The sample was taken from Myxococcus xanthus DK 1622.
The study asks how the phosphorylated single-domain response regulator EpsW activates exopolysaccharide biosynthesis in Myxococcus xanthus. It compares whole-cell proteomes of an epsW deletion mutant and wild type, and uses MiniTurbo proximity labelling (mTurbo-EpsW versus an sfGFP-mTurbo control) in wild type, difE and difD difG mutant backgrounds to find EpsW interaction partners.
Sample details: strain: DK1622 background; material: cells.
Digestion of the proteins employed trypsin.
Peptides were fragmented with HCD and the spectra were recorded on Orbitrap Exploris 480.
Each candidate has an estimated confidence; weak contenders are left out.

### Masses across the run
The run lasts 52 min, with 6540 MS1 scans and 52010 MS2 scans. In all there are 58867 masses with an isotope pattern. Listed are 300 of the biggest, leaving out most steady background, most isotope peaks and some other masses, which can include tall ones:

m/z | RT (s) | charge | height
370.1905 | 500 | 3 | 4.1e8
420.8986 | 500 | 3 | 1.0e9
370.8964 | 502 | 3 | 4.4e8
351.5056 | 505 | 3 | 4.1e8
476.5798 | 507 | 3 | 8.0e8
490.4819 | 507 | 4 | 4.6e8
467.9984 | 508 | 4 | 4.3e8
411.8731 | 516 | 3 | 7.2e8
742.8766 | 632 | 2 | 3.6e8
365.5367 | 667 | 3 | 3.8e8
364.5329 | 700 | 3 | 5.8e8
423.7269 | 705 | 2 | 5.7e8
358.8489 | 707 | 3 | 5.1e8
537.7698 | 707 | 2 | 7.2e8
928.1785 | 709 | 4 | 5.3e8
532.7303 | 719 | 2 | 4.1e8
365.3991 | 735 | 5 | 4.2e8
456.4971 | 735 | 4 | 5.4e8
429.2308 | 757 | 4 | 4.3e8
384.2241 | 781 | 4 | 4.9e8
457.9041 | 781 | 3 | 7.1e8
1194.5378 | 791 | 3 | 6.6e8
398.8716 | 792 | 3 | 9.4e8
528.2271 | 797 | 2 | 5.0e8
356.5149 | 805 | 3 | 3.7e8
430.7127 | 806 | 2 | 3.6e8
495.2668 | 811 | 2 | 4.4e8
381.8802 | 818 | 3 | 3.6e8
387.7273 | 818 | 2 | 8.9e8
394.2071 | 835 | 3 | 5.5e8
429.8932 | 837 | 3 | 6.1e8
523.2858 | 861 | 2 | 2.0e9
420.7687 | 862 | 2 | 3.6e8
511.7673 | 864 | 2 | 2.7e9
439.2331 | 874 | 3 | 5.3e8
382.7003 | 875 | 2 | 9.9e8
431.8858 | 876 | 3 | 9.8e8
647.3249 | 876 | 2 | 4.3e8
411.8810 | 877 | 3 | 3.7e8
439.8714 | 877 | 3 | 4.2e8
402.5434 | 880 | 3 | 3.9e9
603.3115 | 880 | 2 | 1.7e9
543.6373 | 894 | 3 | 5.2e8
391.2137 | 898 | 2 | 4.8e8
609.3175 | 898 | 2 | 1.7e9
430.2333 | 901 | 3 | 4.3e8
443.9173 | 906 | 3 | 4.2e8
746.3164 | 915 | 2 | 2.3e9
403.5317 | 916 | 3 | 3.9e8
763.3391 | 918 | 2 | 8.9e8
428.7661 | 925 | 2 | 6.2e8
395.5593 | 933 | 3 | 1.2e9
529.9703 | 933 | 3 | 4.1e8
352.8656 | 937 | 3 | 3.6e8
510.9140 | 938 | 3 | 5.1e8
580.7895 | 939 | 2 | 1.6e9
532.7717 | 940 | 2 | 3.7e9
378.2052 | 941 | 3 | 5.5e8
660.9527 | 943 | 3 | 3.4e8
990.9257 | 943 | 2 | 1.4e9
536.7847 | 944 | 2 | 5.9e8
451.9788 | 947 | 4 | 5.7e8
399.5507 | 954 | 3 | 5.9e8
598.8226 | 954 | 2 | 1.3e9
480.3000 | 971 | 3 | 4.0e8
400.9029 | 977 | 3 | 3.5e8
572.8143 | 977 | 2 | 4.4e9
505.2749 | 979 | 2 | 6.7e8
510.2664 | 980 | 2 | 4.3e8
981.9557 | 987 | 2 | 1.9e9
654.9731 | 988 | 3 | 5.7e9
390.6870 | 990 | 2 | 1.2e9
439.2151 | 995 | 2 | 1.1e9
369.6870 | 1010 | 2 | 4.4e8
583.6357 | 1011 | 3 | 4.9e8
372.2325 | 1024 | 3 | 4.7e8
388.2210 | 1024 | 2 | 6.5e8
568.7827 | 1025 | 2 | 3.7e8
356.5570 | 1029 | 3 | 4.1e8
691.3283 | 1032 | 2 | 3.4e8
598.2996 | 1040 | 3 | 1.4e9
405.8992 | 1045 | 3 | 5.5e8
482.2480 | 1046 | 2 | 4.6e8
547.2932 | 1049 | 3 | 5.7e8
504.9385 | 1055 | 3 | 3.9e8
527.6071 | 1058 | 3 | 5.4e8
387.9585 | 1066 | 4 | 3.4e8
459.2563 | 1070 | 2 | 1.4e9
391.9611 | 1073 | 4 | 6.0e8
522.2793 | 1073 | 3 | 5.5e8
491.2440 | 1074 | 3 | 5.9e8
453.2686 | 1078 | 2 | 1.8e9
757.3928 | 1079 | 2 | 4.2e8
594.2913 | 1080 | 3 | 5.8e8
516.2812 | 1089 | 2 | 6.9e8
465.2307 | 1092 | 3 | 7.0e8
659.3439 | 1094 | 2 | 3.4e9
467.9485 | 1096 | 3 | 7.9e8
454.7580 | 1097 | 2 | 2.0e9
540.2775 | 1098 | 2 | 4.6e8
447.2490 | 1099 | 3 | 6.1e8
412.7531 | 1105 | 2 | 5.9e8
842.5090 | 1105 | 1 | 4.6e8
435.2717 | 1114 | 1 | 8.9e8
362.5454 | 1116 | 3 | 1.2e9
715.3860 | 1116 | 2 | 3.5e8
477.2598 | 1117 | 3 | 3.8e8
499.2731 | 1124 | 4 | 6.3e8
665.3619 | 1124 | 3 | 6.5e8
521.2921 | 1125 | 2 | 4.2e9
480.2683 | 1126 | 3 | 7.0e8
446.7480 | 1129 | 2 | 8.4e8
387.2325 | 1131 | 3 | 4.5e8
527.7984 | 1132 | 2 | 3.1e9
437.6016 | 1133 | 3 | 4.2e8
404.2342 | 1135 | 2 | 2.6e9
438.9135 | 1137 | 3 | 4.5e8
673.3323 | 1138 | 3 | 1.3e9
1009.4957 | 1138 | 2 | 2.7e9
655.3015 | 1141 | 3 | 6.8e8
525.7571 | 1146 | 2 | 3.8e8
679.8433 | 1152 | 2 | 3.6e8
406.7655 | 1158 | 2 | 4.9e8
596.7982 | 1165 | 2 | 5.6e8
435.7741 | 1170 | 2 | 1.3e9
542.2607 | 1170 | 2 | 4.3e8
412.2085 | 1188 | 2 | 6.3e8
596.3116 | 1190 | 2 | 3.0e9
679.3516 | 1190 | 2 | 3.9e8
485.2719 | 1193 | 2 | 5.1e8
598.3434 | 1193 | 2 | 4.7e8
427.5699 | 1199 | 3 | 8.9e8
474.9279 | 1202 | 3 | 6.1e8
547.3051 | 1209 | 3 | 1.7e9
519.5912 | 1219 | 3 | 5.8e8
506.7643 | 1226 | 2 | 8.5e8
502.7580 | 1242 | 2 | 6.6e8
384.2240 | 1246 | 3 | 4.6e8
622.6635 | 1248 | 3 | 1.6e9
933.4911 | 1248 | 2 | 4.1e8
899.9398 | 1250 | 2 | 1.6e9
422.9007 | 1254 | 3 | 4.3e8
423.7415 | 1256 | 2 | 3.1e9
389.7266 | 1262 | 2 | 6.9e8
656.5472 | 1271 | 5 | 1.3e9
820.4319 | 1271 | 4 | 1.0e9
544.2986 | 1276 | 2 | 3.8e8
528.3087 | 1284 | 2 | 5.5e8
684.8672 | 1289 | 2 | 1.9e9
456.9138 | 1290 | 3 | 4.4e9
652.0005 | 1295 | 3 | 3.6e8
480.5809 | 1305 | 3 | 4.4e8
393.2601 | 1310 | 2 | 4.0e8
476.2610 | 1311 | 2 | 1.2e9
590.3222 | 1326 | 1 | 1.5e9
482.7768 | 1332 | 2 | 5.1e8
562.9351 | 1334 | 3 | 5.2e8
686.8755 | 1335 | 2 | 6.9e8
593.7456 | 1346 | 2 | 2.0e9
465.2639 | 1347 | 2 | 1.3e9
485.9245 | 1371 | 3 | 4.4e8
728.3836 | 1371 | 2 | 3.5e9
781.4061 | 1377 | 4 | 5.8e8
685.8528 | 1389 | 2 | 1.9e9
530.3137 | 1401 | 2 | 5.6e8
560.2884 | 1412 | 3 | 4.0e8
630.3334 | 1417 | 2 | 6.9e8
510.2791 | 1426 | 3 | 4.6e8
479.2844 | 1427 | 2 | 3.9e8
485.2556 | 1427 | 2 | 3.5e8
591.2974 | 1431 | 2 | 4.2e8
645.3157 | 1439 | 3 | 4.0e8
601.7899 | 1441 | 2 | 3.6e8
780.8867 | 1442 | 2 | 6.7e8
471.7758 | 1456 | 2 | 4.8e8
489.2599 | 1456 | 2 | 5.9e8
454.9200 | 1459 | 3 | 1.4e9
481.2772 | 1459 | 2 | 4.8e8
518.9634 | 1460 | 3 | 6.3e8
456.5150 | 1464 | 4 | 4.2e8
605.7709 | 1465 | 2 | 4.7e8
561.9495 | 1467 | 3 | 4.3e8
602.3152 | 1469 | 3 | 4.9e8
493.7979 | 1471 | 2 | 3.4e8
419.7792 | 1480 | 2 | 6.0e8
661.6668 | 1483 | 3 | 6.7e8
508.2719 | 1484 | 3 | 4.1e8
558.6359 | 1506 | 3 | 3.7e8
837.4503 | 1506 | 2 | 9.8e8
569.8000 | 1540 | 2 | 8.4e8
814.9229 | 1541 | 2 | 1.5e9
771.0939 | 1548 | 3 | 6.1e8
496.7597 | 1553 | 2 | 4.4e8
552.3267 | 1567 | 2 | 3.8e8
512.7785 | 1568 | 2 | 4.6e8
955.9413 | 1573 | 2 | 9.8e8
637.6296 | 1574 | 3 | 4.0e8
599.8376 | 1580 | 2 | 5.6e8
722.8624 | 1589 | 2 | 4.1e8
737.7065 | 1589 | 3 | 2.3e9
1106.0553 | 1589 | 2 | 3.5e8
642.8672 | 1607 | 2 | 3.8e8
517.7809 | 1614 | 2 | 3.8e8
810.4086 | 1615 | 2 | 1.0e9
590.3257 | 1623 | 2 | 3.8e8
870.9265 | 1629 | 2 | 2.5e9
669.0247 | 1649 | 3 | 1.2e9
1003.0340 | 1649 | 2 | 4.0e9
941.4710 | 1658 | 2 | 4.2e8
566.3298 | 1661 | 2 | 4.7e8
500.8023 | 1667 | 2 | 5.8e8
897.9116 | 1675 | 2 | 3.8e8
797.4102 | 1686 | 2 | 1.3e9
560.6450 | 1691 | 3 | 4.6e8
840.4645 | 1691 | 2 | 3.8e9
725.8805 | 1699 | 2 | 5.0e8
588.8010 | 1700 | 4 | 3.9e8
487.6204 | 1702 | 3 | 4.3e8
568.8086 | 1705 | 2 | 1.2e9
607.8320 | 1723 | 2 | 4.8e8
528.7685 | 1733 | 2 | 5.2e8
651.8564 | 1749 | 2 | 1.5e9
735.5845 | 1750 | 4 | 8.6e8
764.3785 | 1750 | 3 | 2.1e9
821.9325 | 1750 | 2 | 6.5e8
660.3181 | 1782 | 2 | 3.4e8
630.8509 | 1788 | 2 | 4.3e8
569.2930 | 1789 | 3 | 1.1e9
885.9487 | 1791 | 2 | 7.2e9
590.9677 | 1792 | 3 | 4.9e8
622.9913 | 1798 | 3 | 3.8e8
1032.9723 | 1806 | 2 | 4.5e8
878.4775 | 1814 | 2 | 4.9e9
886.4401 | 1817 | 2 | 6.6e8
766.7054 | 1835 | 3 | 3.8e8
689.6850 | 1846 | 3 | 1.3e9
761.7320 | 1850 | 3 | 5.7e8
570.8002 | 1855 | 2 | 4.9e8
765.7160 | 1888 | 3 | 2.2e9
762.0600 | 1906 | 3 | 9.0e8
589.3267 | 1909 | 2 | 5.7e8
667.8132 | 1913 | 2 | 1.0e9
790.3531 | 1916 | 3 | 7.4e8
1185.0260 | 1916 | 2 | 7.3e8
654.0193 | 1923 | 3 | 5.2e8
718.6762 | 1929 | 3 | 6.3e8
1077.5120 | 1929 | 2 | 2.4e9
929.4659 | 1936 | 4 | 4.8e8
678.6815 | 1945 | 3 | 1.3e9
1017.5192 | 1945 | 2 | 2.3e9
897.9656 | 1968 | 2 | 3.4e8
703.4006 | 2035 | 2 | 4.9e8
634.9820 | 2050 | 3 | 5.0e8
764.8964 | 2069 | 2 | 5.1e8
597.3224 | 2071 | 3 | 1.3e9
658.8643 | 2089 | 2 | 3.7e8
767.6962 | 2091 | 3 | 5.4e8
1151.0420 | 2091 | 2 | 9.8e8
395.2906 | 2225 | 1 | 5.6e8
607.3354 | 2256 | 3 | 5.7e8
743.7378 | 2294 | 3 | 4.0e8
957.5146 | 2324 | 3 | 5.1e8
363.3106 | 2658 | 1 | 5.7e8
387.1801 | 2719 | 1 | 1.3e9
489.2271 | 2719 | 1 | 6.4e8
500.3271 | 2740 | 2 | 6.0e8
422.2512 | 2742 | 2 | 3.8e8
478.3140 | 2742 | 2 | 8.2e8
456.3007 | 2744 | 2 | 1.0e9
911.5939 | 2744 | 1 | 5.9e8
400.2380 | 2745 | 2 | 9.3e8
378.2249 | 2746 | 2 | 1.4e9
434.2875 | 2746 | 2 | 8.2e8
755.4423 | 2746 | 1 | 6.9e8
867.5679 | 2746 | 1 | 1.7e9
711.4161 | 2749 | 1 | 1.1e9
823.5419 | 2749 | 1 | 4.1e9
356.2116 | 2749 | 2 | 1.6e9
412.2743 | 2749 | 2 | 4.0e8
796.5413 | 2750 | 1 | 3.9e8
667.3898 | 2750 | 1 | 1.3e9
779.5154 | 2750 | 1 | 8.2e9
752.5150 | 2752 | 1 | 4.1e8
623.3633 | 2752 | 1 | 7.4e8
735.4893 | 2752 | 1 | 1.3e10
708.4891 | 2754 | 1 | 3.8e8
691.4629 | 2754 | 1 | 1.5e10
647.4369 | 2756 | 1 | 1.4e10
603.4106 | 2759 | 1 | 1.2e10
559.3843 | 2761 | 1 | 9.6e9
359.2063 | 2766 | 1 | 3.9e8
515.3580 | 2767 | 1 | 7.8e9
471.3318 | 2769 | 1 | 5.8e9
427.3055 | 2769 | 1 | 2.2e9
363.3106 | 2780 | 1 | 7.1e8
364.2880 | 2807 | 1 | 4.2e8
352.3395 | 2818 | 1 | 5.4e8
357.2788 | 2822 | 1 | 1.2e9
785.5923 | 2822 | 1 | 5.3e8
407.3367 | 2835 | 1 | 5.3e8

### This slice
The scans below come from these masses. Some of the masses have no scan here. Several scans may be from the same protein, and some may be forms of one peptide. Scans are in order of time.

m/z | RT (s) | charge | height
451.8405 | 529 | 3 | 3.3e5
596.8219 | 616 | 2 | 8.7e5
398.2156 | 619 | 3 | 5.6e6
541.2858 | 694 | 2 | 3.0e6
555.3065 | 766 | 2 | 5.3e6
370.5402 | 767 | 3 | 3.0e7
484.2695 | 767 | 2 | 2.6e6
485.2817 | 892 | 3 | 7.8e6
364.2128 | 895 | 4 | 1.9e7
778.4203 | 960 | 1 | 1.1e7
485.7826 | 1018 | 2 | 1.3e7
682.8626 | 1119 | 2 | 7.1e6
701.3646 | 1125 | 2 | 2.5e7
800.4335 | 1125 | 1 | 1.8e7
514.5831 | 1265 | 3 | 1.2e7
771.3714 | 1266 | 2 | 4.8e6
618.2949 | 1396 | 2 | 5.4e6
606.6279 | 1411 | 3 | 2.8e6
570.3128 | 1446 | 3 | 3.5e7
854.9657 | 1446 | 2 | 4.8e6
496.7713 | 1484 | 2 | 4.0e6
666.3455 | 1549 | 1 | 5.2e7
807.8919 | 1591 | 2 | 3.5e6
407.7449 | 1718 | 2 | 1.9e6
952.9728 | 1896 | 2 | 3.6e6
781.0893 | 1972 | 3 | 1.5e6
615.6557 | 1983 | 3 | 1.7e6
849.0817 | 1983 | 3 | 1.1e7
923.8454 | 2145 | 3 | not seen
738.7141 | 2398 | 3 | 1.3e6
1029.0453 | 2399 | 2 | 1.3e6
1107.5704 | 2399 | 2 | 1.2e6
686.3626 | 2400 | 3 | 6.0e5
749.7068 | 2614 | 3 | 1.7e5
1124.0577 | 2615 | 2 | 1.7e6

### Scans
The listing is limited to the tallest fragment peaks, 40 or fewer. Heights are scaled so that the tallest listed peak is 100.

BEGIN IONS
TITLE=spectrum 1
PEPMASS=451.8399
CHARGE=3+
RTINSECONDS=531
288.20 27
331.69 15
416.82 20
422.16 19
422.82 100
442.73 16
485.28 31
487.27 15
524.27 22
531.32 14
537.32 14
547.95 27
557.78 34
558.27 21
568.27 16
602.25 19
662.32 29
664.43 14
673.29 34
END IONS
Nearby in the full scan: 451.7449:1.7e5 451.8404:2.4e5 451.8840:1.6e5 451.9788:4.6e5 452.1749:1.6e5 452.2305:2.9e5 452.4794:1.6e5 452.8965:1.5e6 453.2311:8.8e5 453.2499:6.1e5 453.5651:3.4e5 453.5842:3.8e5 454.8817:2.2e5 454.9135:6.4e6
Assigned peaks: nothing assigned
Leading candidate: unidentified

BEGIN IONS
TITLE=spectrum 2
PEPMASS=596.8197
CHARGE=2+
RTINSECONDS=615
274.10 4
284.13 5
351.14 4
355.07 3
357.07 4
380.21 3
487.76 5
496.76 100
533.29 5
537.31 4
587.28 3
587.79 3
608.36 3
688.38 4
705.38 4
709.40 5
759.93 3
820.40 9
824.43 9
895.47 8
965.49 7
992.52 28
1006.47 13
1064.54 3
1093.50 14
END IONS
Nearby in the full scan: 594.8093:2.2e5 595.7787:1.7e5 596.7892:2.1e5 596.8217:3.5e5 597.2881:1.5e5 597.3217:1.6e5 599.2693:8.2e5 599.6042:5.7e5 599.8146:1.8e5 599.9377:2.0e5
Assigned peaks: 537.31 (y4), 608.36 (y5), 709.40 (y6), 824.43 (y7), 895.47 (y8), 992.52 (y9), 496.76 (y9²⁺), 487.76 (y9-H2O²⁺), 284.13 (internal PAD)
Leading candidate: TVPADTAAYKR 99%

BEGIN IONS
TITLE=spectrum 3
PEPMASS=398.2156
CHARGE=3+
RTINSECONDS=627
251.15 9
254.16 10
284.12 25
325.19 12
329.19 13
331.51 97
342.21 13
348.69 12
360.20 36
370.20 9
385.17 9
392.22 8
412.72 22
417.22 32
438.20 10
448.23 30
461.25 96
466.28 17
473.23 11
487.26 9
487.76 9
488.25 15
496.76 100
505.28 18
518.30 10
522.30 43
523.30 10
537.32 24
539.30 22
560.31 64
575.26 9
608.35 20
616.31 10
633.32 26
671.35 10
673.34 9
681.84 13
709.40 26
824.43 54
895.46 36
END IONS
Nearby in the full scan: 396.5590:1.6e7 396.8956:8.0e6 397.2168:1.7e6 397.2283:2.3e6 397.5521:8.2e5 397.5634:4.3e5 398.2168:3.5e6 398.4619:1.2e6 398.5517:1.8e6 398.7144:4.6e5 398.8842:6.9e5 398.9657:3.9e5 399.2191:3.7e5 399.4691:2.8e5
The same neutral mass as scan 2, at another charge and at about the same time. The peaks in common include that scan's y4, y5, y6, y7, y8 and y9²⁺.
Assigned peaks: 466.28 (y3), 537.32 (y4), 608.35 (y5), 709.40 (y6), 824.43 (y7), 412.72 (y7²⁺), 895.46 (y8), 448.23 (y8²⁺), 496.76 (y9²⁺), 331.51 (y9³⁺), 487.76 (y9-H2O²⁺), 284.12 (internal PAD), 385.17 (internal PADT)
Leading candidate: TVPADTAAYKR 99%

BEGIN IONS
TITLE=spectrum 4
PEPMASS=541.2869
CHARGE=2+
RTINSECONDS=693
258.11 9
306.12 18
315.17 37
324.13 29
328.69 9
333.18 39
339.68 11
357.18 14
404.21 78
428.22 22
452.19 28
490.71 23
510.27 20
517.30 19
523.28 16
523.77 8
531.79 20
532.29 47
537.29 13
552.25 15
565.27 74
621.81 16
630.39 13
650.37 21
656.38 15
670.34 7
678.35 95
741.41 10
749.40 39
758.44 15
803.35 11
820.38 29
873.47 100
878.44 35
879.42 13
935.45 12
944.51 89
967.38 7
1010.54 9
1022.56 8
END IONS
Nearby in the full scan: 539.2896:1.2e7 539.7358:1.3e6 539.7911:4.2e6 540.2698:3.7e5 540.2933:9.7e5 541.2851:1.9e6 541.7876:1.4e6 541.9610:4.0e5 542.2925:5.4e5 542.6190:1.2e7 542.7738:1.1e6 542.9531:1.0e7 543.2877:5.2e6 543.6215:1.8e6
Assigned peaks: 333.18 (y3), 404.21 (y4), 517.30 (y5), 630.39 (y6), 758.44 (y7), 873.47 (y8), 944.51 (y9), 324.13 (b3), 452.19 (b4), 565.27 (b5), 678.35 (b6), 339.68 (b6²⁺), 749.40 (b7), 878.44 (b8), 935.45 (b9), 315.17 (y3-H2O), 741.41 (y7-NH3), 306.12 (b3-H2O), 532.29 (p-H2O²⁺), 258.11 (internal AEG), 357.18 (internal DQL), 428.22 (internal ADQL)
Leading candidate: HADQLIAEGK 99%

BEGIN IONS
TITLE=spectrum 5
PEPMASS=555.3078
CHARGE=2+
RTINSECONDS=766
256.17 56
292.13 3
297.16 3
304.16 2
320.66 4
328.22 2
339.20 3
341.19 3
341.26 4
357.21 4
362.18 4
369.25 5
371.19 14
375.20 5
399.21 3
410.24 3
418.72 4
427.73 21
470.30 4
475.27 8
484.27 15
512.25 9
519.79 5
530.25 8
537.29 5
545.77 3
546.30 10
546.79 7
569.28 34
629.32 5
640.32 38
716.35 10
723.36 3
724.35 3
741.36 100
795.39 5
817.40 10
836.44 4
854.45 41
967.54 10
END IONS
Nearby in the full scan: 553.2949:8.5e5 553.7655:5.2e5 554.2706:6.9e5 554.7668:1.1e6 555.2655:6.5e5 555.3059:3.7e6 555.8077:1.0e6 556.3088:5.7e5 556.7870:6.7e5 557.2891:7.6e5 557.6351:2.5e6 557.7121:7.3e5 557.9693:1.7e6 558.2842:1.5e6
Assigned peaks: 304.16 (y2), 375.20 (y3), 512.25 (y4), 569.28 (y5), 640.32 (y6), 320.66 (y6²⁺), 741.36 (y7), 371.19 (y7²⁺), 854.45 (y8), 427.73 (y8²⁺), 967.54 (y9), 484.27 (y9²⁺), 519.79 (y10²⁺), 256.17 (b3), 369.25 (b4), 470.30 (b5), 723.36 (y7-H2O), 362.18 (y7-H2O²⁺), 836.44 (y8-H2O), 418.72 (y8-H2O²⁺), 475.27 (y9-H2O²⁺), 341.26 (a4), 546.30 (p-H2O²⁺), 546.79 (p-NH3²⁺), 328.22 (internal LLT)
Leading candidate: AALLTAGHAER 99%

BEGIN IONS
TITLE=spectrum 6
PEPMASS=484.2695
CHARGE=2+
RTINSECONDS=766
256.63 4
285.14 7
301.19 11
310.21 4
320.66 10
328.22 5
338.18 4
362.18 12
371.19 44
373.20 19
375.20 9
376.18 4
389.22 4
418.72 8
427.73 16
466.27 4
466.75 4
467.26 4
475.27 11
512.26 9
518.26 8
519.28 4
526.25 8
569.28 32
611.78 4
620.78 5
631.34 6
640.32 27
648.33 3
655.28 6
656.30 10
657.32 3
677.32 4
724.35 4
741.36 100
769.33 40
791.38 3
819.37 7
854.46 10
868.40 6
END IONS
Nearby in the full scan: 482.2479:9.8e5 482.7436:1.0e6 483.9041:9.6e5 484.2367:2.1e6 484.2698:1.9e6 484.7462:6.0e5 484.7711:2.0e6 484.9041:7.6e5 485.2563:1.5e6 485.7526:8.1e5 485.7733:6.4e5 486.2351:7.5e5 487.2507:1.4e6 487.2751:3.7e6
Relative to scan 5, the neutral mass is about 142.08 Da lighter. The two peak together, so the shorter may have broken off the longer in the ion source. The peaks in common include that scan's y4, y5, y6, y6²⁺, y7, y7²⁺, y8 and y8²⁺. Shifted by that mass: that scan's b5 to 328.22 (b3 here).
Assigned peaks: 375.20 (y3), 512.26 (y4), 256.63 (y4²⁺), 569.28 (y5), 285.14 (y5²⁺), 640.32 (y6), 320.66 (y6²⁺), 741.36 (y7), 371.19 (y7²⁺), 854.46 (y8), 427.73 (y8²⁺), 328.22 (b3), 362.18 (y7-H2O²⁺), 418.72 (y8-H2O²⁺), 310.21 (b3-H2O), 475.27 (p-H2O²⁺)
Leading candidate: LLTAGHAER 99%

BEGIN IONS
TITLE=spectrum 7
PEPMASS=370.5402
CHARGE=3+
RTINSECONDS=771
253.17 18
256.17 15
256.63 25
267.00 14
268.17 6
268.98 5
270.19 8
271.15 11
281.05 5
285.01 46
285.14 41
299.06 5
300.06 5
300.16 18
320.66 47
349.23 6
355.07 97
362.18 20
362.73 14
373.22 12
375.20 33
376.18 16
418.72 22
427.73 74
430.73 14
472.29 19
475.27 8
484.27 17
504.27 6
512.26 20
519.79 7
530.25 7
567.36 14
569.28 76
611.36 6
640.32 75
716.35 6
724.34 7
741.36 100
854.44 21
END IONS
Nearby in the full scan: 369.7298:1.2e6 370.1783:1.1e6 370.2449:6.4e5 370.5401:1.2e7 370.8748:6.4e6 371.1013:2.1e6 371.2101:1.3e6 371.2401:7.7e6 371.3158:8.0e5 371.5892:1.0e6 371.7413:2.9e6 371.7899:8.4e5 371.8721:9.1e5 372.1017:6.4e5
Same neutral mass as scan 5, at another charge and at about the same time. Recurring here: that scan's y5, y6, y6²⁺, y7, y8, y8²⁺, y9²⁺ and y10²⁺.
Assigned peaks: 375.20 (y3), 512.26 (y4), 256.63 (y4²⁺), 569.28 (y5), 285.14 (y5²⁺), 640.32 (y6), 320.66 (y6²⁺), 741.36 (y7), 854.44 (y8), 427.73 (y8²⁺), 484.27 (y9²⁺), 519.79 (y10²⁺), 256.17 (b3), 724.34 (y7-NH3), 362.18 (y7-H2O²⁺), 418.72 (y8-H2O²⁺), 475.27 (y9-H2O²⁺)
Leading candidate: AALLTAGHAER 99%

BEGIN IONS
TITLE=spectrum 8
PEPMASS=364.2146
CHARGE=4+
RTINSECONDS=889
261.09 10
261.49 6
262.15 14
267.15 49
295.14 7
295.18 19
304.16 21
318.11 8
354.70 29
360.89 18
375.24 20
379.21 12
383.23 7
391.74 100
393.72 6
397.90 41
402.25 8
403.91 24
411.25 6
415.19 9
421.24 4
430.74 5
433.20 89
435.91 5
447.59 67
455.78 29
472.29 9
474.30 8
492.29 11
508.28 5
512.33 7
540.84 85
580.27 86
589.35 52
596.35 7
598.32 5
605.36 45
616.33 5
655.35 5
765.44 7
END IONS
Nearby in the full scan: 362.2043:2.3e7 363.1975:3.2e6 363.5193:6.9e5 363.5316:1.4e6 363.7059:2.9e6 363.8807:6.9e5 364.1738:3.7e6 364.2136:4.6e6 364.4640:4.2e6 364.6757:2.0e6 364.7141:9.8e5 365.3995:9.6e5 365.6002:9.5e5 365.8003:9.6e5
Assigned peaks: 375.24 (y3), 472.29 (y4), 391.74 (y7²⁺), 261.49 (y7³⁺), 455.78 (y8²⁺), 512.33 (y9²⁺), 540.84 (y10²⁺), 360.89 (y10³⁺), 605.36 (y11²⁺), 403.91 (y11³⁺), 447.59 (y12³⁺), 765.44 (y7-NH3), 383.23 (y7-NH3²⁺), 596.35 (y11-H2O²⁺), 655.35 (b6-NH3), 261.09 (internal ME), 318.11 (internal MEG)
Leading candidate: LMEGLKPGRPVTR 99%

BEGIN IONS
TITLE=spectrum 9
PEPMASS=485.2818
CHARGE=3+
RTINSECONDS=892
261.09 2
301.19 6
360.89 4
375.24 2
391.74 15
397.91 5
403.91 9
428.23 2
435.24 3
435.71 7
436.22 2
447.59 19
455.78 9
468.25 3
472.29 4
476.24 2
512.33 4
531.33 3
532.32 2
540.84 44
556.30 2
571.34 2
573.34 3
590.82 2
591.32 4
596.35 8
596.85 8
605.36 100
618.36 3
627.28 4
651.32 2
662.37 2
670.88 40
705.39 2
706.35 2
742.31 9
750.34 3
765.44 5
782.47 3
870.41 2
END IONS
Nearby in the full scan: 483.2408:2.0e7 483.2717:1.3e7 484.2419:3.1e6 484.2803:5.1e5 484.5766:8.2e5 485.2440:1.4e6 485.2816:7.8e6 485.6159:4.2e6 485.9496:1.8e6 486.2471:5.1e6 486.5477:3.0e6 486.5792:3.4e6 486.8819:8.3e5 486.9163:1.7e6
Same neutral mass as scan 8, in a different charge state and at about the same time. Shared peaks include that scan's y7²⁺, y8²⁺, y9²⁺, y10²⁺, y10³⁺, y11²⁺, y11³⁺ and y12³⁺.
Assigned peaks: 375.24 (y3), 472.29 (y4), 782.47 (y7), 391.74 (y7²⁺), 455.78 (y8²⁺), 512.33 (y9²⁺), 540.84 (y10²⁺), 360.89 (y10³⁺), 605.36 (y11²⁺), 403.91 (y11³⁺), 670.88 (y12²⁺), 447.59 (y12³⁺), 765.44 (y7-NH3), 532.32 (y10-NH3²⁺), 596.35 (y11-H2O²⁺), 662.37 (y12-NH3²⁺), 261.09 (internal ME), 596.85 (y11-H2O²⁺ isotope)
Leading candidate: LMEGLKPGRPVTR 99%

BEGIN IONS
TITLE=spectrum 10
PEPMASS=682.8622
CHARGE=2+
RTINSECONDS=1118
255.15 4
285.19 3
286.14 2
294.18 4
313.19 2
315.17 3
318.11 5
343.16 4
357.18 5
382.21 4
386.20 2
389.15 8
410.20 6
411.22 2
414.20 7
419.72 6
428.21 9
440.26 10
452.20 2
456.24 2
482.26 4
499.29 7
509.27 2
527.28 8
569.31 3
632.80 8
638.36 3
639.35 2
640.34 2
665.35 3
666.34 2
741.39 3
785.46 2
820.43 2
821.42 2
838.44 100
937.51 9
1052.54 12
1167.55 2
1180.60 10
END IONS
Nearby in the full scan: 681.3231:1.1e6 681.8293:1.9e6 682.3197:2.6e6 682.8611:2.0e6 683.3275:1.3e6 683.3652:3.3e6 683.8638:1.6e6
Assigned peaks: 440.26 (y4), 569.31 (y5), 640.34 (y6), 741.39 (y7), 838.44 (y8), 419.72 (y8²⁺), 937.51 (y9), 1052.54 (y10), 1180.60 (y12), 313.19 (b4), 428.21 (b5), 527.28 (b6), 255.15 (y2-NH3), 820.43 (y8-H2O), 821.42 (y8-NH3), 411.22 (y8-NH3²⁺), 410.20 (b5-H2O), 509.27 (b6-H2O), 285.19 (a4), 499.29 (a6), 286.14 (internal ADV), 343.16 (internal GADV), 357.18 (internal LGAD)
Leading candidate: ALGADVPTAEPAPR 99%

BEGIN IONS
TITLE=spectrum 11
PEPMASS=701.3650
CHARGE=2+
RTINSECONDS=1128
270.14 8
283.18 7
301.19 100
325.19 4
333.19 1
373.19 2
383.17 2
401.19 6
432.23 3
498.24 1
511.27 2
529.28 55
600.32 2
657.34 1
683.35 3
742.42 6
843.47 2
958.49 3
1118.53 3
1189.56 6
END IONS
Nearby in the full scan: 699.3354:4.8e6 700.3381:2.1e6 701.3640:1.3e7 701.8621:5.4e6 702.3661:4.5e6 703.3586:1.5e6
Assigned peaks: 333.19 (y3), 742.42 (y7), 843.47 (y8), 958.49 (y9), 1118.53 (y10), 1189.56 (y11)
Leading candidate: LVAC(cam)DTPQALASR 90%

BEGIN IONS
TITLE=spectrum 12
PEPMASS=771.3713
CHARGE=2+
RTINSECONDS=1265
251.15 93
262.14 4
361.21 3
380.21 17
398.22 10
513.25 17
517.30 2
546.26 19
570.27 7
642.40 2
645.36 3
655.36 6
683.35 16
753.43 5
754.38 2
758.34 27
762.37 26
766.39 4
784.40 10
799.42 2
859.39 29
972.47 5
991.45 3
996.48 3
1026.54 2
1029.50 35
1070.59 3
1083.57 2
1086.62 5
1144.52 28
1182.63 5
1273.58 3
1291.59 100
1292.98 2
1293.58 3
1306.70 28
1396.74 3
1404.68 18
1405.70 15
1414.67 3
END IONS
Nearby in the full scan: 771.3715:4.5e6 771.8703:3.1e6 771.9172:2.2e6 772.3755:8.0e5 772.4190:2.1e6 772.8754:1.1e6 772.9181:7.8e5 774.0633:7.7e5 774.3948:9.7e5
Assigned peaks: 546.26 (y5), 758.34 (y7), 859.39 (y8), 972.47 (y9), 1029.50 (y10), 1144.52 (y11), 1291.59 (y12), 1404.68 (y13), 251.15 (b2), 398.22 (b3), 513.25 (b4), 570.27 (b5), 683.35 (b6), 784.40 (b7), 996.48 (b9), 1273.58 (y12-H2O), 380.21 (b3-H2O), 766.39 (b7-H2O), 655.36 (a6), 762.37 (p-H2O²⁺)
Leading candidate: HLFDGITPDNAGER 99%

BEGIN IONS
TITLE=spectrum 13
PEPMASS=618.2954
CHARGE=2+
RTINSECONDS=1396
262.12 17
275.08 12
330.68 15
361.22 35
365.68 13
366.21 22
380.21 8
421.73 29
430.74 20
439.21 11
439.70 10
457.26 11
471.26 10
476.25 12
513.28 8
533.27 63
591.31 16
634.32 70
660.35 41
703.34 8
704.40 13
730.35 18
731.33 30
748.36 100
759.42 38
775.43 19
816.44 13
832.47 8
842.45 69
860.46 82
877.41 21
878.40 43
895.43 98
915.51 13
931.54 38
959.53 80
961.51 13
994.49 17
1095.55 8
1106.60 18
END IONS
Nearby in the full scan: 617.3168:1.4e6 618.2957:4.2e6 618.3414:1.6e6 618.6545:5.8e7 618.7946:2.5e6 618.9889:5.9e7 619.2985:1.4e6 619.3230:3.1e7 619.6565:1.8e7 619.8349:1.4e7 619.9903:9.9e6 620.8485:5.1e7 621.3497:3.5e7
Assigned peaks: 591.31 (y5), 704.40 (y6), 775.43 (y7), 961.51 (y8), 275.08 (b2)
Leading candidate: C(cam)NWAISVTER 90%
Probably mixed in: FLRQDVTVFNTGDSVR (3+), giving 361.22 (y3), 476.25 (y4), 533.27 (y5), 634.32 (y6), 660.35 (b5), 748.36 (y7), 759.42 (b6), 860.46 (b7), 895.43 (y8), 959.53 (b8), 994.49 (y9), 1095.55 (y10), 1106.60 (b9)

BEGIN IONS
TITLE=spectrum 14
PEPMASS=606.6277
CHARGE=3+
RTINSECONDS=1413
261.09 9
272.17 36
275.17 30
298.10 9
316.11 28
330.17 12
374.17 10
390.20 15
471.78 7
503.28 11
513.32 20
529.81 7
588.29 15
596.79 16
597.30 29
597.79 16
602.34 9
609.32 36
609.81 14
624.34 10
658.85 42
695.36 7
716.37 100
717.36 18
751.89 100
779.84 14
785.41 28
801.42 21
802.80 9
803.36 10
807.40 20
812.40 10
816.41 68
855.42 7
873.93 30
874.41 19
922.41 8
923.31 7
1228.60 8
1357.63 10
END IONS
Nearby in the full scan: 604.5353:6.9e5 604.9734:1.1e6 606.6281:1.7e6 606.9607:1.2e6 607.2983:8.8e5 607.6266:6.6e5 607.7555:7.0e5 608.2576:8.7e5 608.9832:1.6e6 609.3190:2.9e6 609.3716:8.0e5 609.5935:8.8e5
Assigned peaks: 275.17 (y3), 390.20 (y4), 503.28 (y5), 602.34 (y6), 609.32 (y11²⁺), 658.85 (y12²⁺), 716.37 (y13²⁺), 751.89 (y14²⁺), 816.41 (y15²⁺), 873.93 (y16²⁺), 316.11 (b3), 807.40 (y15-H2O²⁺), 298.10 (b3-H2O)
Leading candidate: ADEADVC(cam)DRLAVLDAGK 99%

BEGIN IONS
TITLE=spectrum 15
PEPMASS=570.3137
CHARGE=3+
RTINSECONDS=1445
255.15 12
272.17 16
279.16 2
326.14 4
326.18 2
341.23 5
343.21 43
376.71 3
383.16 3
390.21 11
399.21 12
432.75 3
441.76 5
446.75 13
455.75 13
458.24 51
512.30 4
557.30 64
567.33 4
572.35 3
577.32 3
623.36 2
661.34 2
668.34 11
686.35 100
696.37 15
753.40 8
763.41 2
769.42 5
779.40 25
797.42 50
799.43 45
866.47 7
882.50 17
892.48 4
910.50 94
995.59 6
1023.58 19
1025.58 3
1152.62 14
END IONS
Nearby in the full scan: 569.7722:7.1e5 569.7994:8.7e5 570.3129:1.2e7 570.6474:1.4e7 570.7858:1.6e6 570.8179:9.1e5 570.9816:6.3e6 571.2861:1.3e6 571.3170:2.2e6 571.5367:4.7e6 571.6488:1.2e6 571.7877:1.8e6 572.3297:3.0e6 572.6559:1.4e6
Assigned peaks: 272.17 (y2), 343.21 (y3), 458.24 (y4), 557.30 (y5), 279.16 (y5²⁺), 686.35 (y6), 799.43 (y7), 341.23 (b3), 567.33 (b5), 696.37 (b6), 797.42 (b7), 399.21 (b7²⁺), 910.50 (b8), 455.75 (b8²⁺), 1023.58 (b9), 1152.62 (b10), 255.15 (y2-NH3), 326.18 (y3-NH3), 668.34 (y6-H2O), 779.40 (b7-H2O), 390.21 (b7-H2O²⁺), 446.75 (b8-H2O²⁺), 769.42 (a7), 882.50 (a8), 995.59 (a9)
Leading candidate: ALRPEETLIEVDAPR 99%

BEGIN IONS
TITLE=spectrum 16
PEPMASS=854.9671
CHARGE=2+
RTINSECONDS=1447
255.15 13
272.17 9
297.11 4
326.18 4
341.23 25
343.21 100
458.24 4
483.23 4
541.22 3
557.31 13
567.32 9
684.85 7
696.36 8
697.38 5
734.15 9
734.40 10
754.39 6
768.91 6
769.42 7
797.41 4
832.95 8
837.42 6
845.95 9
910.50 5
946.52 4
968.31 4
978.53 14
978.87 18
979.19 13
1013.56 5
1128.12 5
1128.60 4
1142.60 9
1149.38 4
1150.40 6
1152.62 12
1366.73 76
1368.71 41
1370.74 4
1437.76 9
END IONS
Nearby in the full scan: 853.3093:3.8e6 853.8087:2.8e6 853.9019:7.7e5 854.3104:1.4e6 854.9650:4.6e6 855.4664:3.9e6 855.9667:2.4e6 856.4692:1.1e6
Same neutral mass as scan 15, in a different charge state and at about the same time. The peaks in common include scan 15's b6, b7, b8, b10, y2, y3, y4 and y5.
Assigned peaks: 272.17 (y2), 343.21 (y3), 458.24 (y4), 557.31 (y5), 1013.56 (y9), 1142.60 (y10), 1368.71 (y12), 684.85 (y12²⁺), 341.23 (b3), 567.32 (b5), 696.36 (b6), 797.41 (b7), 910.50 (b8), 1152.62 (b10), 1366.73 (b12), 1437.76 (b13), 255.15 (y2-NH3), 326.18 (y3-NH3), 754.39 (y13-NH3²⁺), 769.42 (a7), 845.95 (p-H2O²⁺)
Leading candidate: ALRPEETLIEVDAPR 99%

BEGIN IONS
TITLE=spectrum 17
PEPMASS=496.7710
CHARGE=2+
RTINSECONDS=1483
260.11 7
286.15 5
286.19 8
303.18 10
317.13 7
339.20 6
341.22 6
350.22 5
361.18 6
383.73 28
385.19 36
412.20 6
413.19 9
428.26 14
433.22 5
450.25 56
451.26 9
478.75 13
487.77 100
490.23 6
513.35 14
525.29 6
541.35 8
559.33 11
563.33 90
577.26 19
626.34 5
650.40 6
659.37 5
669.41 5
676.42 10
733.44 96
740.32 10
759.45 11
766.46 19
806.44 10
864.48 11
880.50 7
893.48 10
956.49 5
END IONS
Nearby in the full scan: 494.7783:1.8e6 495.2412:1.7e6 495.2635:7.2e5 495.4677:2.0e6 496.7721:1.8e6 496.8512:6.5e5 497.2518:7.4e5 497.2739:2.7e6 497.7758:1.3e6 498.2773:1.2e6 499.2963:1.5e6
Assigned peaks: 303.18 (y2), 450.25 (y3), 563.33 (y4), 676.42 (y5), 733.44 (y6), 864.48 (y7), 260.11 (b2), 317.13 (b3), 286.15 (y2-NH3), 433.22 (y3-NH3), 412.20 (b4-H2O), 413.19 (b4-NH3), 525.29 (b5-H2O), 487.77 (p-H2O²⁺)
Leading candidate: QMGIIFQR 99%

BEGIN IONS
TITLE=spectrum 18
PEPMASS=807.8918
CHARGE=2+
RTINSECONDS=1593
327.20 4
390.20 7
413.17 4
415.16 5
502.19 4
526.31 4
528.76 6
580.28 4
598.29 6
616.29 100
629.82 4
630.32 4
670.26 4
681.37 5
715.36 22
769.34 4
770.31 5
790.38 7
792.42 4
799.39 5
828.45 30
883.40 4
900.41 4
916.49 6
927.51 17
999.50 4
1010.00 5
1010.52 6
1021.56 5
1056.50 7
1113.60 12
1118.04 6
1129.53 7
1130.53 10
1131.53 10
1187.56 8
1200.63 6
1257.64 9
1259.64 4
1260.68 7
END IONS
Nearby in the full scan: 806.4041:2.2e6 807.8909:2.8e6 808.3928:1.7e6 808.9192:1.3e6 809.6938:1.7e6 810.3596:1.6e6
Assigned peaks: 390.20 (y4), 616.29 (y6), 715.36 (y7), 828.45 (y8), 927.51 (y9), 1113.60 (y10), 1200.63 (y11), 1257.64 (y12), 415.16 (b4), 502.19 (b5), 900.41 (b8), 999.50 (b9), 598.29 (y6-H2O), 670.26 (b6-H2O), 770.31 (b7-NH3), 883.40 (b8-NH3), 413.17 (internal PEGE)
Leading candidate: DNQGSWVLVPEGEGK 99%

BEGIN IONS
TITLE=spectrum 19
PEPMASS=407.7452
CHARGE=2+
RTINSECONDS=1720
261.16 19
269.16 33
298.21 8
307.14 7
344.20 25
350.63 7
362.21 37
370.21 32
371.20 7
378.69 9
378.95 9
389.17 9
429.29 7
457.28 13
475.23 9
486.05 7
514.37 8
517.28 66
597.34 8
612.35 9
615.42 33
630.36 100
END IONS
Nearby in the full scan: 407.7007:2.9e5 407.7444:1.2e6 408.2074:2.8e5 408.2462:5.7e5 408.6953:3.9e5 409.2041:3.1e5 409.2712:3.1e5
Assigned peaks: 269.16 (y2), 370.21 (y3), 517.28 (y4), 630.36 (y5), 298.21 (b3), 612.35 (y5-H2O), 261.16 (internal LF), 344.20 (internal LFT-H2O), 362.21 (internal LFT)
Leading candidate: AILFTIH 95%

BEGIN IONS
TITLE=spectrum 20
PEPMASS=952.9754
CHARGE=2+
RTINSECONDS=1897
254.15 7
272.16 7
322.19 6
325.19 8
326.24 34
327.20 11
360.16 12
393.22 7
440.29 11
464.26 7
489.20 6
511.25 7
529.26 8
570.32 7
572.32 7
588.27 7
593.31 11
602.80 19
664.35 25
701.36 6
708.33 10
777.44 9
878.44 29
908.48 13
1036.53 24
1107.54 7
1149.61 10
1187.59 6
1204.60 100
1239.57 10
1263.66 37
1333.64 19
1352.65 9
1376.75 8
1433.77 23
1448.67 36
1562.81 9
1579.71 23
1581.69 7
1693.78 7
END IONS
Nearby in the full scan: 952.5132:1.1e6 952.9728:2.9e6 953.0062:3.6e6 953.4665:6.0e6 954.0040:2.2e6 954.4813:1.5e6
Assigned peaks: 322.19 (y2), 393.22 (y3), 464.26 (y4), 593.31 (y5), 708.33 (y6), 878.44 (y8), 1107.54 (y10), 1204.60 (y11), 602.80 (y11²⁺), 1333.64 (y12), 1448.67 (y13), 1579.71 (y14), 326.24 (b3), 572.32 (b5), 701.36 (b6), 360.16 (internal LMD), 489.20 (internal LMDE)
Leading candidate: VLLMDEPTQGLDEAAFR 99%

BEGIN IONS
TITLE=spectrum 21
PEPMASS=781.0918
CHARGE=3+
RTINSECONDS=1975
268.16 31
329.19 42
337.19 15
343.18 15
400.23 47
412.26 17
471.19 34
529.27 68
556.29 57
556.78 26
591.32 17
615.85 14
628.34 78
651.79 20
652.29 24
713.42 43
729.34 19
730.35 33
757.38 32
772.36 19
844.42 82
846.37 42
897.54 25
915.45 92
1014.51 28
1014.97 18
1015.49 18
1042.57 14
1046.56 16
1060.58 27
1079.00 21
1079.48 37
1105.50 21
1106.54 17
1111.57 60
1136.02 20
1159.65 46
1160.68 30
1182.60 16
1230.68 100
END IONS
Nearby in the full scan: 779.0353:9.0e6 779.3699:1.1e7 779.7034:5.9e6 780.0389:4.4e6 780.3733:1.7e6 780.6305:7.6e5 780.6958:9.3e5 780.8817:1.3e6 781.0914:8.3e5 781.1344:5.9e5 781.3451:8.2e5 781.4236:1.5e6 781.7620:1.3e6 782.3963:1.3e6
Assigned peaks: 329.19 (y3), 400.23 (y4), 529.27 (y5), 628.34 (y6), 757.38 (y7), 844.42 (y8), 915.45 (y9), 1111.57 (y11), 556.29 (y11²⁺), 1182.60 (y12), 1060.58 (b9), 1159.65 (b10), 1230.68 (b11), 615.85 (b11²⁺), 1042.57 (b9-H2O), 1046.56 (b20-H2O²⁺), 268.16 (internal VAP)
Leading candidate: AILFTIHTYVAPVASEVEAPGR 99%

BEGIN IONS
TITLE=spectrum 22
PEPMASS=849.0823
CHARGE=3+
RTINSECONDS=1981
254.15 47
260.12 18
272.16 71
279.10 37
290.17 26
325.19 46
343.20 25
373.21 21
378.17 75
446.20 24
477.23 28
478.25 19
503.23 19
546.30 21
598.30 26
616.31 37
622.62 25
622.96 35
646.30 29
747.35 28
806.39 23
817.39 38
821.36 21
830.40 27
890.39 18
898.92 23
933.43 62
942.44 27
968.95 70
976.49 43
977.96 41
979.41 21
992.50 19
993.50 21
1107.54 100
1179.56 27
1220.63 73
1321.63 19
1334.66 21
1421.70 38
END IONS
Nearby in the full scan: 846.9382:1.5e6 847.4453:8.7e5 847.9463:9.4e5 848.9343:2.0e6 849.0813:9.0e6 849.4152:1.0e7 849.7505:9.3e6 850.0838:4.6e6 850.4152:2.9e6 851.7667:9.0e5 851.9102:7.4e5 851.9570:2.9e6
Assigned peaks: nothing assigned
Leading candidate: not identified

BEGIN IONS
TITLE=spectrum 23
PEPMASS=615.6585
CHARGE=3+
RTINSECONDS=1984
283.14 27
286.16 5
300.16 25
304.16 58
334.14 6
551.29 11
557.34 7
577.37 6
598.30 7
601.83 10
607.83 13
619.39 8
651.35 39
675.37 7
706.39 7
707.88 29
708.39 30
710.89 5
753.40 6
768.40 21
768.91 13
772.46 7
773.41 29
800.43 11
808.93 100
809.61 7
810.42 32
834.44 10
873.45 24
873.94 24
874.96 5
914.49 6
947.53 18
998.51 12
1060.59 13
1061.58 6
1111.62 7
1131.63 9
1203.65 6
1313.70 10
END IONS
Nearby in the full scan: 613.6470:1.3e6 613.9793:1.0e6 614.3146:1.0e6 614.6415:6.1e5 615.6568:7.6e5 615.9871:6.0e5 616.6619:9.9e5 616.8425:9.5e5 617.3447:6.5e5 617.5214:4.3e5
Assigned peaks: 304.16 (y2), 551.29 (y10²⁺), 607.83 (y11²⁺), 651.35 (y12²⁺), 707.88 (y13²⁺), 773.41 (y14²⁺), 808.93 (y15²⁺), 873.45 (y16²⁺), 300.16 (b3), 914.49 (b9), 708.39 (y13²⁺ isotope)
Leading candidate: VEAMLSLIGLADRGDER 99%

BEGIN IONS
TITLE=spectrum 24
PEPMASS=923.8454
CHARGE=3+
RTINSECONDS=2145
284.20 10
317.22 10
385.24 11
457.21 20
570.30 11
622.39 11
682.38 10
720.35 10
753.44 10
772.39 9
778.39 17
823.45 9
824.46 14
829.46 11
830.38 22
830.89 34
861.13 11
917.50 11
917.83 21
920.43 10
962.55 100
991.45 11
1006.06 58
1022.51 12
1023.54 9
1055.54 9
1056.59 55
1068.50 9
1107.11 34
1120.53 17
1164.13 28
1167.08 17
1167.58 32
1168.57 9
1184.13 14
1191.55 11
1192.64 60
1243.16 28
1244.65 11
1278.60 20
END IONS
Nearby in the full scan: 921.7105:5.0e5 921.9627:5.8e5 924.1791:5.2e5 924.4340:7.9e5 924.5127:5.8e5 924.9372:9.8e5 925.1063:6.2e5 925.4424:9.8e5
Assigned peaks: 962.55 (y18²⁺), 1006.06 (y19²⁺), 1056.59 (y20²⁺), 1107.11 (y21²⁺), 1164.13 (y22²⁺), 1192.64 (y23²⁺), 1243.16 (y24²⁺), 284.20 (b3), 385.24 (b4), 1184.13 (y23-NH3²⁺), 917.50 (p-H2O³⁺), 917.83 (p-NH3³⁺)
Leading candidate: VALTGNTTSPGIGETLVLVGRDESLLR via the M+1 peak 90%

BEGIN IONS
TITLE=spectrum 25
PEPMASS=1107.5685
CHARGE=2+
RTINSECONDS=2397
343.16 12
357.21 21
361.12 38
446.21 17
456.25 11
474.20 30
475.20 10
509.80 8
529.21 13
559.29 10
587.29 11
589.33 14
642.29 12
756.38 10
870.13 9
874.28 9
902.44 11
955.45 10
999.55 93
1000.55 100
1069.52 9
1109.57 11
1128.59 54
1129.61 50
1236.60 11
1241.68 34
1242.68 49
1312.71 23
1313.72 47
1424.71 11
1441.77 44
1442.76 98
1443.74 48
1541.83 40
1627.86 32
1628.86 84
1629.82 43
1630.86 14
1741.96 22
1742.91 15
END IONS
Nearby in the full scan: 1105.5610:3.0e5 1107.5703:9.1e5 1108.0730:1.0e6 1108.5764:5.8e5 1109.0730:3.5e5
Assigned peaks: 589.33 (y5), 999.55 (y9), 1128.59 (y10), 1241.68 (y11), 1312.71 (y12), 1441.77 (y13), 1627.86 (y15), 361.12 (b4), 474.20 (b5), 587.29 (b6), 902.44 (b9), 1424.71 (y13-NH3), 955.45 (b10-H2O), 446.21 (a5), 559.29 (a6), 343.16 (internal GGDI), 357.21 (internal ALAT), 1000.55 (y9 isotope), 1242.68 (y11 isotope)
Leading candidate: MGGDILSVEALEPEALATELR 90%

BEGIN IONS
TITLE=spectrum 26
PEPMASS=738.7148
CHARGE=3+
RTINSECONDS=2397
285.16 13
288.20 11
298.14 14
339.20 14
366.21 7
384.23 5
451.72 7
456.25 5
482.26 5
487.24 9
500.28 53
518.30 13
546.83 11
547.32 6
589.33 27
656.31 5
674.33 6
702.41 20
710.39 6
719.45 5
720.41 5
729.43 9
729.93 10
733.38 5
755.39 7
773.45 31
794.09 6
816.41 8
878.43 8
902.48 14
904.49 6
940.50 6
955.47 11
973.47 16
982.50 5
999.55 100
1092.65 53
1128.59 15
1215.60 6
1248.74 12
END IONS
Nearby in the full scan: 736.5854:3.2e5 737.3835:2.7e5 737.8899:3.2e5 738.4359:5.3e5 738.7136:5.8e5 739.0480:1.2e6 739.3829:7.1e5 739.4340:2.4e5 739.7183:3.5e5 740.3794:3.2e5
Same neutral mass as scan 25, at another charge and at about the same time. Recurring here: scan 25's y5, y9 and y10.
Assigned peaks: 288.20 (y2), 518.30 (y4), 589.33 (y5), 702.41 (y6), 773.45 (y7), 999.55 (y9), 500.28 (y9²⁺), 1128.59 (y10), 973.47 (b10), 1215.60 (b12), 656.31 (b7-H2O), 298.14 (internal PEA), 482.26 (internal PEALA)
Leading candidate: MGGDILSVEALEPEALATELR 99%
Probably mixed in: QVGVPYIVVFLNK (2+), giving 285.16 (b3), 384.23 (b4), 719.45 (y6), 1092.65 (y9), 1248.74 (y11)

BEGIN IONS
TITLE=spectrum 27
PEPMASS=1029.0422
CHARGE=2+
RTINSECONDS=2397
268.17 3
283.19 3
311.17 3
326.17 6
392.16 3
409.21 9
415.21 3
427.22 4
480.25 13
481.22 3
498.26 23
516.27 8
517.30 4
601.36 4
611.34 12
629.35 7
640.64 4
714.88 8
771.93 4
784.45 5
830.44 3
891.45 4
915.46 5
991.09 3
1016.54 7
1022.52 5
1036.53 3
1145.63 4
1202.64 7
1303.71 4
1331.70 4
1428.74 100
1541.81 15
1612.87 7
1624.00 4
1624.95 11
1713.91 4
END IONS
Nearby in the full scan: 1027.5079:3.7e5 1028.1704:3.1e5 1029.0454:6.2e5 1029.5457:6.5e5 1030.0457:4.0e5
Assigned peaks: 517.30 (y5), 1202.64 (y11), 1331.70 (y12), 1428.74 (y13), 714.88 (y13²⁺), 1541.81 (y14), 1612.87 (y15), 1713.91 (y16), 516.27 (b5), 629.35 (b6), 326.17 (b3-H2O), 427.22 (b4-H2O), 498.26 (b5-H2O), 611.34 (b6-H2O)
Leading candidate: ETLTALPEWSVEALDGVVK 90%

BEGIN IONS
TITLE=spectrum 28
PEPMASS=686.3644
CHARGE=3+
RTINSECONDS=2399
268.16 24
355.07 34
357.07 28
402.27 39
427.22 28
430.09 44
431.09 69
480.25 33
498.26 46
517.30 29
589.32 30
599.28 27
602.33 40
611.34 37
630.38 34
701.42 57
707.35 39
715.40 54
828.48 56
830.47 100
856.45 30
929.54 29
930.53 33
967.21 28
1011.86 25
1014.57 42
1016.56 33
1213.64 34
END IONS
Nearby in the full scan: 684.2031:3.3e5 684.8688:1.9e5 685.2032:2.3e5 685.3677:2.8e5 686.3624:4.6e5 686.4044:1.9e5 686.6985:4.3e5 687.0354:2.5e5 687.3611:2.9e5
Assigned peaks: 402.27 (y4), 517.30 (y5), 630.38 (y6), 701.42 (y7), 830.47 (y8), 929.54 (y9), 1016.56 (y10), 427.22 (b4-H2O), 498.26 (b5-H2O), 611.34 (b6-H2O), 599.28 (internal PEWSV)
Leading candidate: ETLTALPEWSVEALDGVVK 90%

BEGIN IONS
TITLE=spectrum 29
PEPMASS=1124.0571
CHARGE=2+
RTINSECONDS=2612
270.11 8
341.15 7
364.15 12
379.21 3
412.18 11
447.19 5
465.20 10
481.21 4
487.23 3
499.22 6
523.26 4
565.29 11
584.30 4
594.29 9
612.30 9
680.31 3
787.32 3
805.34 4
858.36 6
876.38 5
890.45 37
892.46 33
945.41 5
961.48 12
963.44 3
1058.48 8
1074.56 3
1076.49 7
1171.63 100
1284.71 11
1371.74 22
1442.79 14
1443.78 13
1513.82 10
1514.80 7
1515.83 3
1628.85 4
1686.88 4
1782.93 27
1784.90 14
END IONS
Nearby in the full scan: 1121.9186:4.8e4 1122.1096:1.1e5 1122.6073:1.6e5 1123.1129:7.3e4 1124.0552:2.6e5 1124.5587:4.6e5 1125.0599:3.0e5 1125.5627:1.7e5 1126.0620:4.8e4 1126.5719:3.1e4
Assigned peaks: 379.21 (y3), 565.29 (y4), 680.31 (y5), 890.45 (y7), 961.48 (y8), 1074.56 (y9), 1171.63 (y10), 1284.71 (y11), 1371.74 (y12), 1442.79 (y13), 1513.82 (y14), 1628.85 (y15), 1782.93 (y17), 364.15 (b3), 465.20 (b4), 805.34 (b8), 876.38 (b9), 1076.49 (b11), 447.19 (b4-H2O), 787.32 (b8-H2O), 858.36 (b9-H2O), 945.41 (b10-H2O), 1058.48 (b11-H2O), 270.11 (internal PGD), 341.15 (internal PGDA), 412.18 (internal PGDAA), 499.22 (internal PGDAAS)
Leading candidate: TDFTPGDAASLPLAPLDWFGR 99%

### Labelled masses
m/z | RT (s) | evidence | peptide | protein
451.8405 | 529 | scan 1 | unknown | -
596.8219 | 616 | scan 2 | TVPADTAAYKR | DUF3445 domain-containing protein (Q1CWJ9)
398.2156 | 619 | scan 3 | TVPADTAAYKR | DUF3445 domain-containing protein (Q1CWJ9)
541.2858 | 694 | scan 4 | HADQLIAEGK | gltX
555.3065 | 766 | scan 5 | AALLTAGHAER | DUF3445 domain-containing protein (Q1CWJ9)
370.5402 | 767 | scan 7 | AALLTAGHAER | DUF3445 domain-containing protein (Q1CWJ9)
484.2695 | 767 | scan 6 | LLTAGHAER | DUF3445 domain-containing protein (Q1CWJ9)
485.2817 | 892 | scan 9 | LMEGLKPGRPVTR | DUF3445 domain-containing protein (Q1CWJ9)
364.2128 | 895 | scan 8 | LMEGLKPGRPVTR | DUF3445 domain-containing protein (Q1CWJ9)
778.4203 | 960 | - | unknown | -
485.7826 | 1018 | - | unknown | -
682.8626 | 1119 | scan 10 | ALGADVPTAEPAPR | Daunorubicin resistance ABC transporter, ATP-binding subunit (Q1D1K5)
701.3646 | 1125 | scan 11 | LVAC(cam)DTPQALASR | Daunorubicin resistance ABC transporter, ATP-binding subunit (Q1D1K5)
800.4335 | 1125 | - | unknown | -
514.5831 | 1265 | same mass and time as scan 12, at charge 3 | HLFDGITPDNAGER | DUF3445 domain-containing protein (Q1CWJ9)
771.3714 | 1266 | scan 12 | HLFDGITPDNAGER | DUF3445 domain-containing protein (Q1CWJ9)
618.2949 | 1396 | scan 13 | C(cam)NWAISVTER | DUF3445 domain-containing protein (Q1CWJ9)
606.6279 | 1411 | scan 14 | ADEADVC(cam)DRLAVLDAGK | Daunorubicin resistance ABC transporter, ATP-binding subunit (Q1D1K5)
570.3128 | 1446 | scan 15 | ALRPEETLIEVDAPR | DUF3445 domain-containing protein (Q1CWJ9)
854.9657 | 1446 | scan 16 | ALRPEETLIEVDAPR | DUF3445 domain-containing protein (Q1CWJ9)
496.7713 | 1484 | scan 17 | QMGIIFQR | Daunorubicin resistance ABC transporter, ATP-binding subunit (Q1D1K5)
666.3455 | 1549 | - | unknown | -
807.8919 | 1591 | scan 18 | DNQGSWVLVPEGEGK | Cyclase/dehydrase (Q1D3Z8)
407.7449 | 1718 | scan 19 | AILFTIH | DUF3445 domain-containing protein (Q1CWJ9)
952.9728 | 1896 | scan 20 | VLLMDEPTQGLDEAAFR | Daunorubicin resistance ABC transporter, ATP-binding subunit (Q1D1K5)
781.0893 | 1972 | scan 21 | AILFTIHTYVAPVASEVEAPGR | DUF3445 domain-containing protein (Q1CWJ9)
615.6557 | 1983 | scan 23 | VEAMLSLIGLADRGDER | Daunorubicin resistance ABC transporter, ATP-binding subunit (Q1D1K5)
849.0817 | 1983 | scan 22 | unknown | -
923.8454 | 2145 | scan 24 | VALTGNTTSPGIGETLVLVGRDESLLR via the M+1 peak | gltX
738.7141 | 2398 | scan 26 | MGGDILSVEALEPEALATELR | Daunorubicin resistance ABC transporter, ATP-binding subunit (Q1D1K5)
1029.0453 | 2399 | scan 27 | ETLTALPEWSVEALDGVVK | gltX
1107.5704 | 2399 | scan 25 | MGGDILSVEALEPEALATELR | Daunorubicin resistance ABC transporter, ATP-binding subunit (Q1D1K5)
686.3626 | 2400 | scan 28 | ETLTALPEWSVEALDGVVK | gltX
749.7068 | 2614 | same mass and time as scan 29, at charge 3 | TDFTPGDAASLPLAPLDWFGR | DUF3445 domain-containing protein (Q1CWJ9)
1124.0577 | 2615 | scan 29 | TDFTPGDAASLPLAPLDWFGR | DUF3445 domain-containing protein (Q1CWJ9)

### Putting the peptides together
- Scans 2, 3, 5, 6, 7, 8, 9, 12, 13, 15, 16, 19, 21 and 29: 10 peptides of DUF3445 domain-containing protein (MXAN_7111, Q1CWJ9). These scans cover residues 20-34, 43-53, 103-123, 183-205, 218-231, 249-270 and 280-290 of its 313 residues.
- Scans 4, 24, 27 and 28: 3 peptides of Glutamate--tRNA ligase (gltX, Q1D8Y1). These scans cover residues 95-104, 408-426 and 445-471 of its 479 residues.
- Scans 10, 11, 14, 17, 20, 23, 25 and 26: 7 peptides of Daunorubicin resistance ABC transporter, ATP-binding subunit (MXAN_5317, Q1D1K5). These scans cover residues 88-95, 126-142, 166-182, 206-256 and 314-327 of its 330 residues.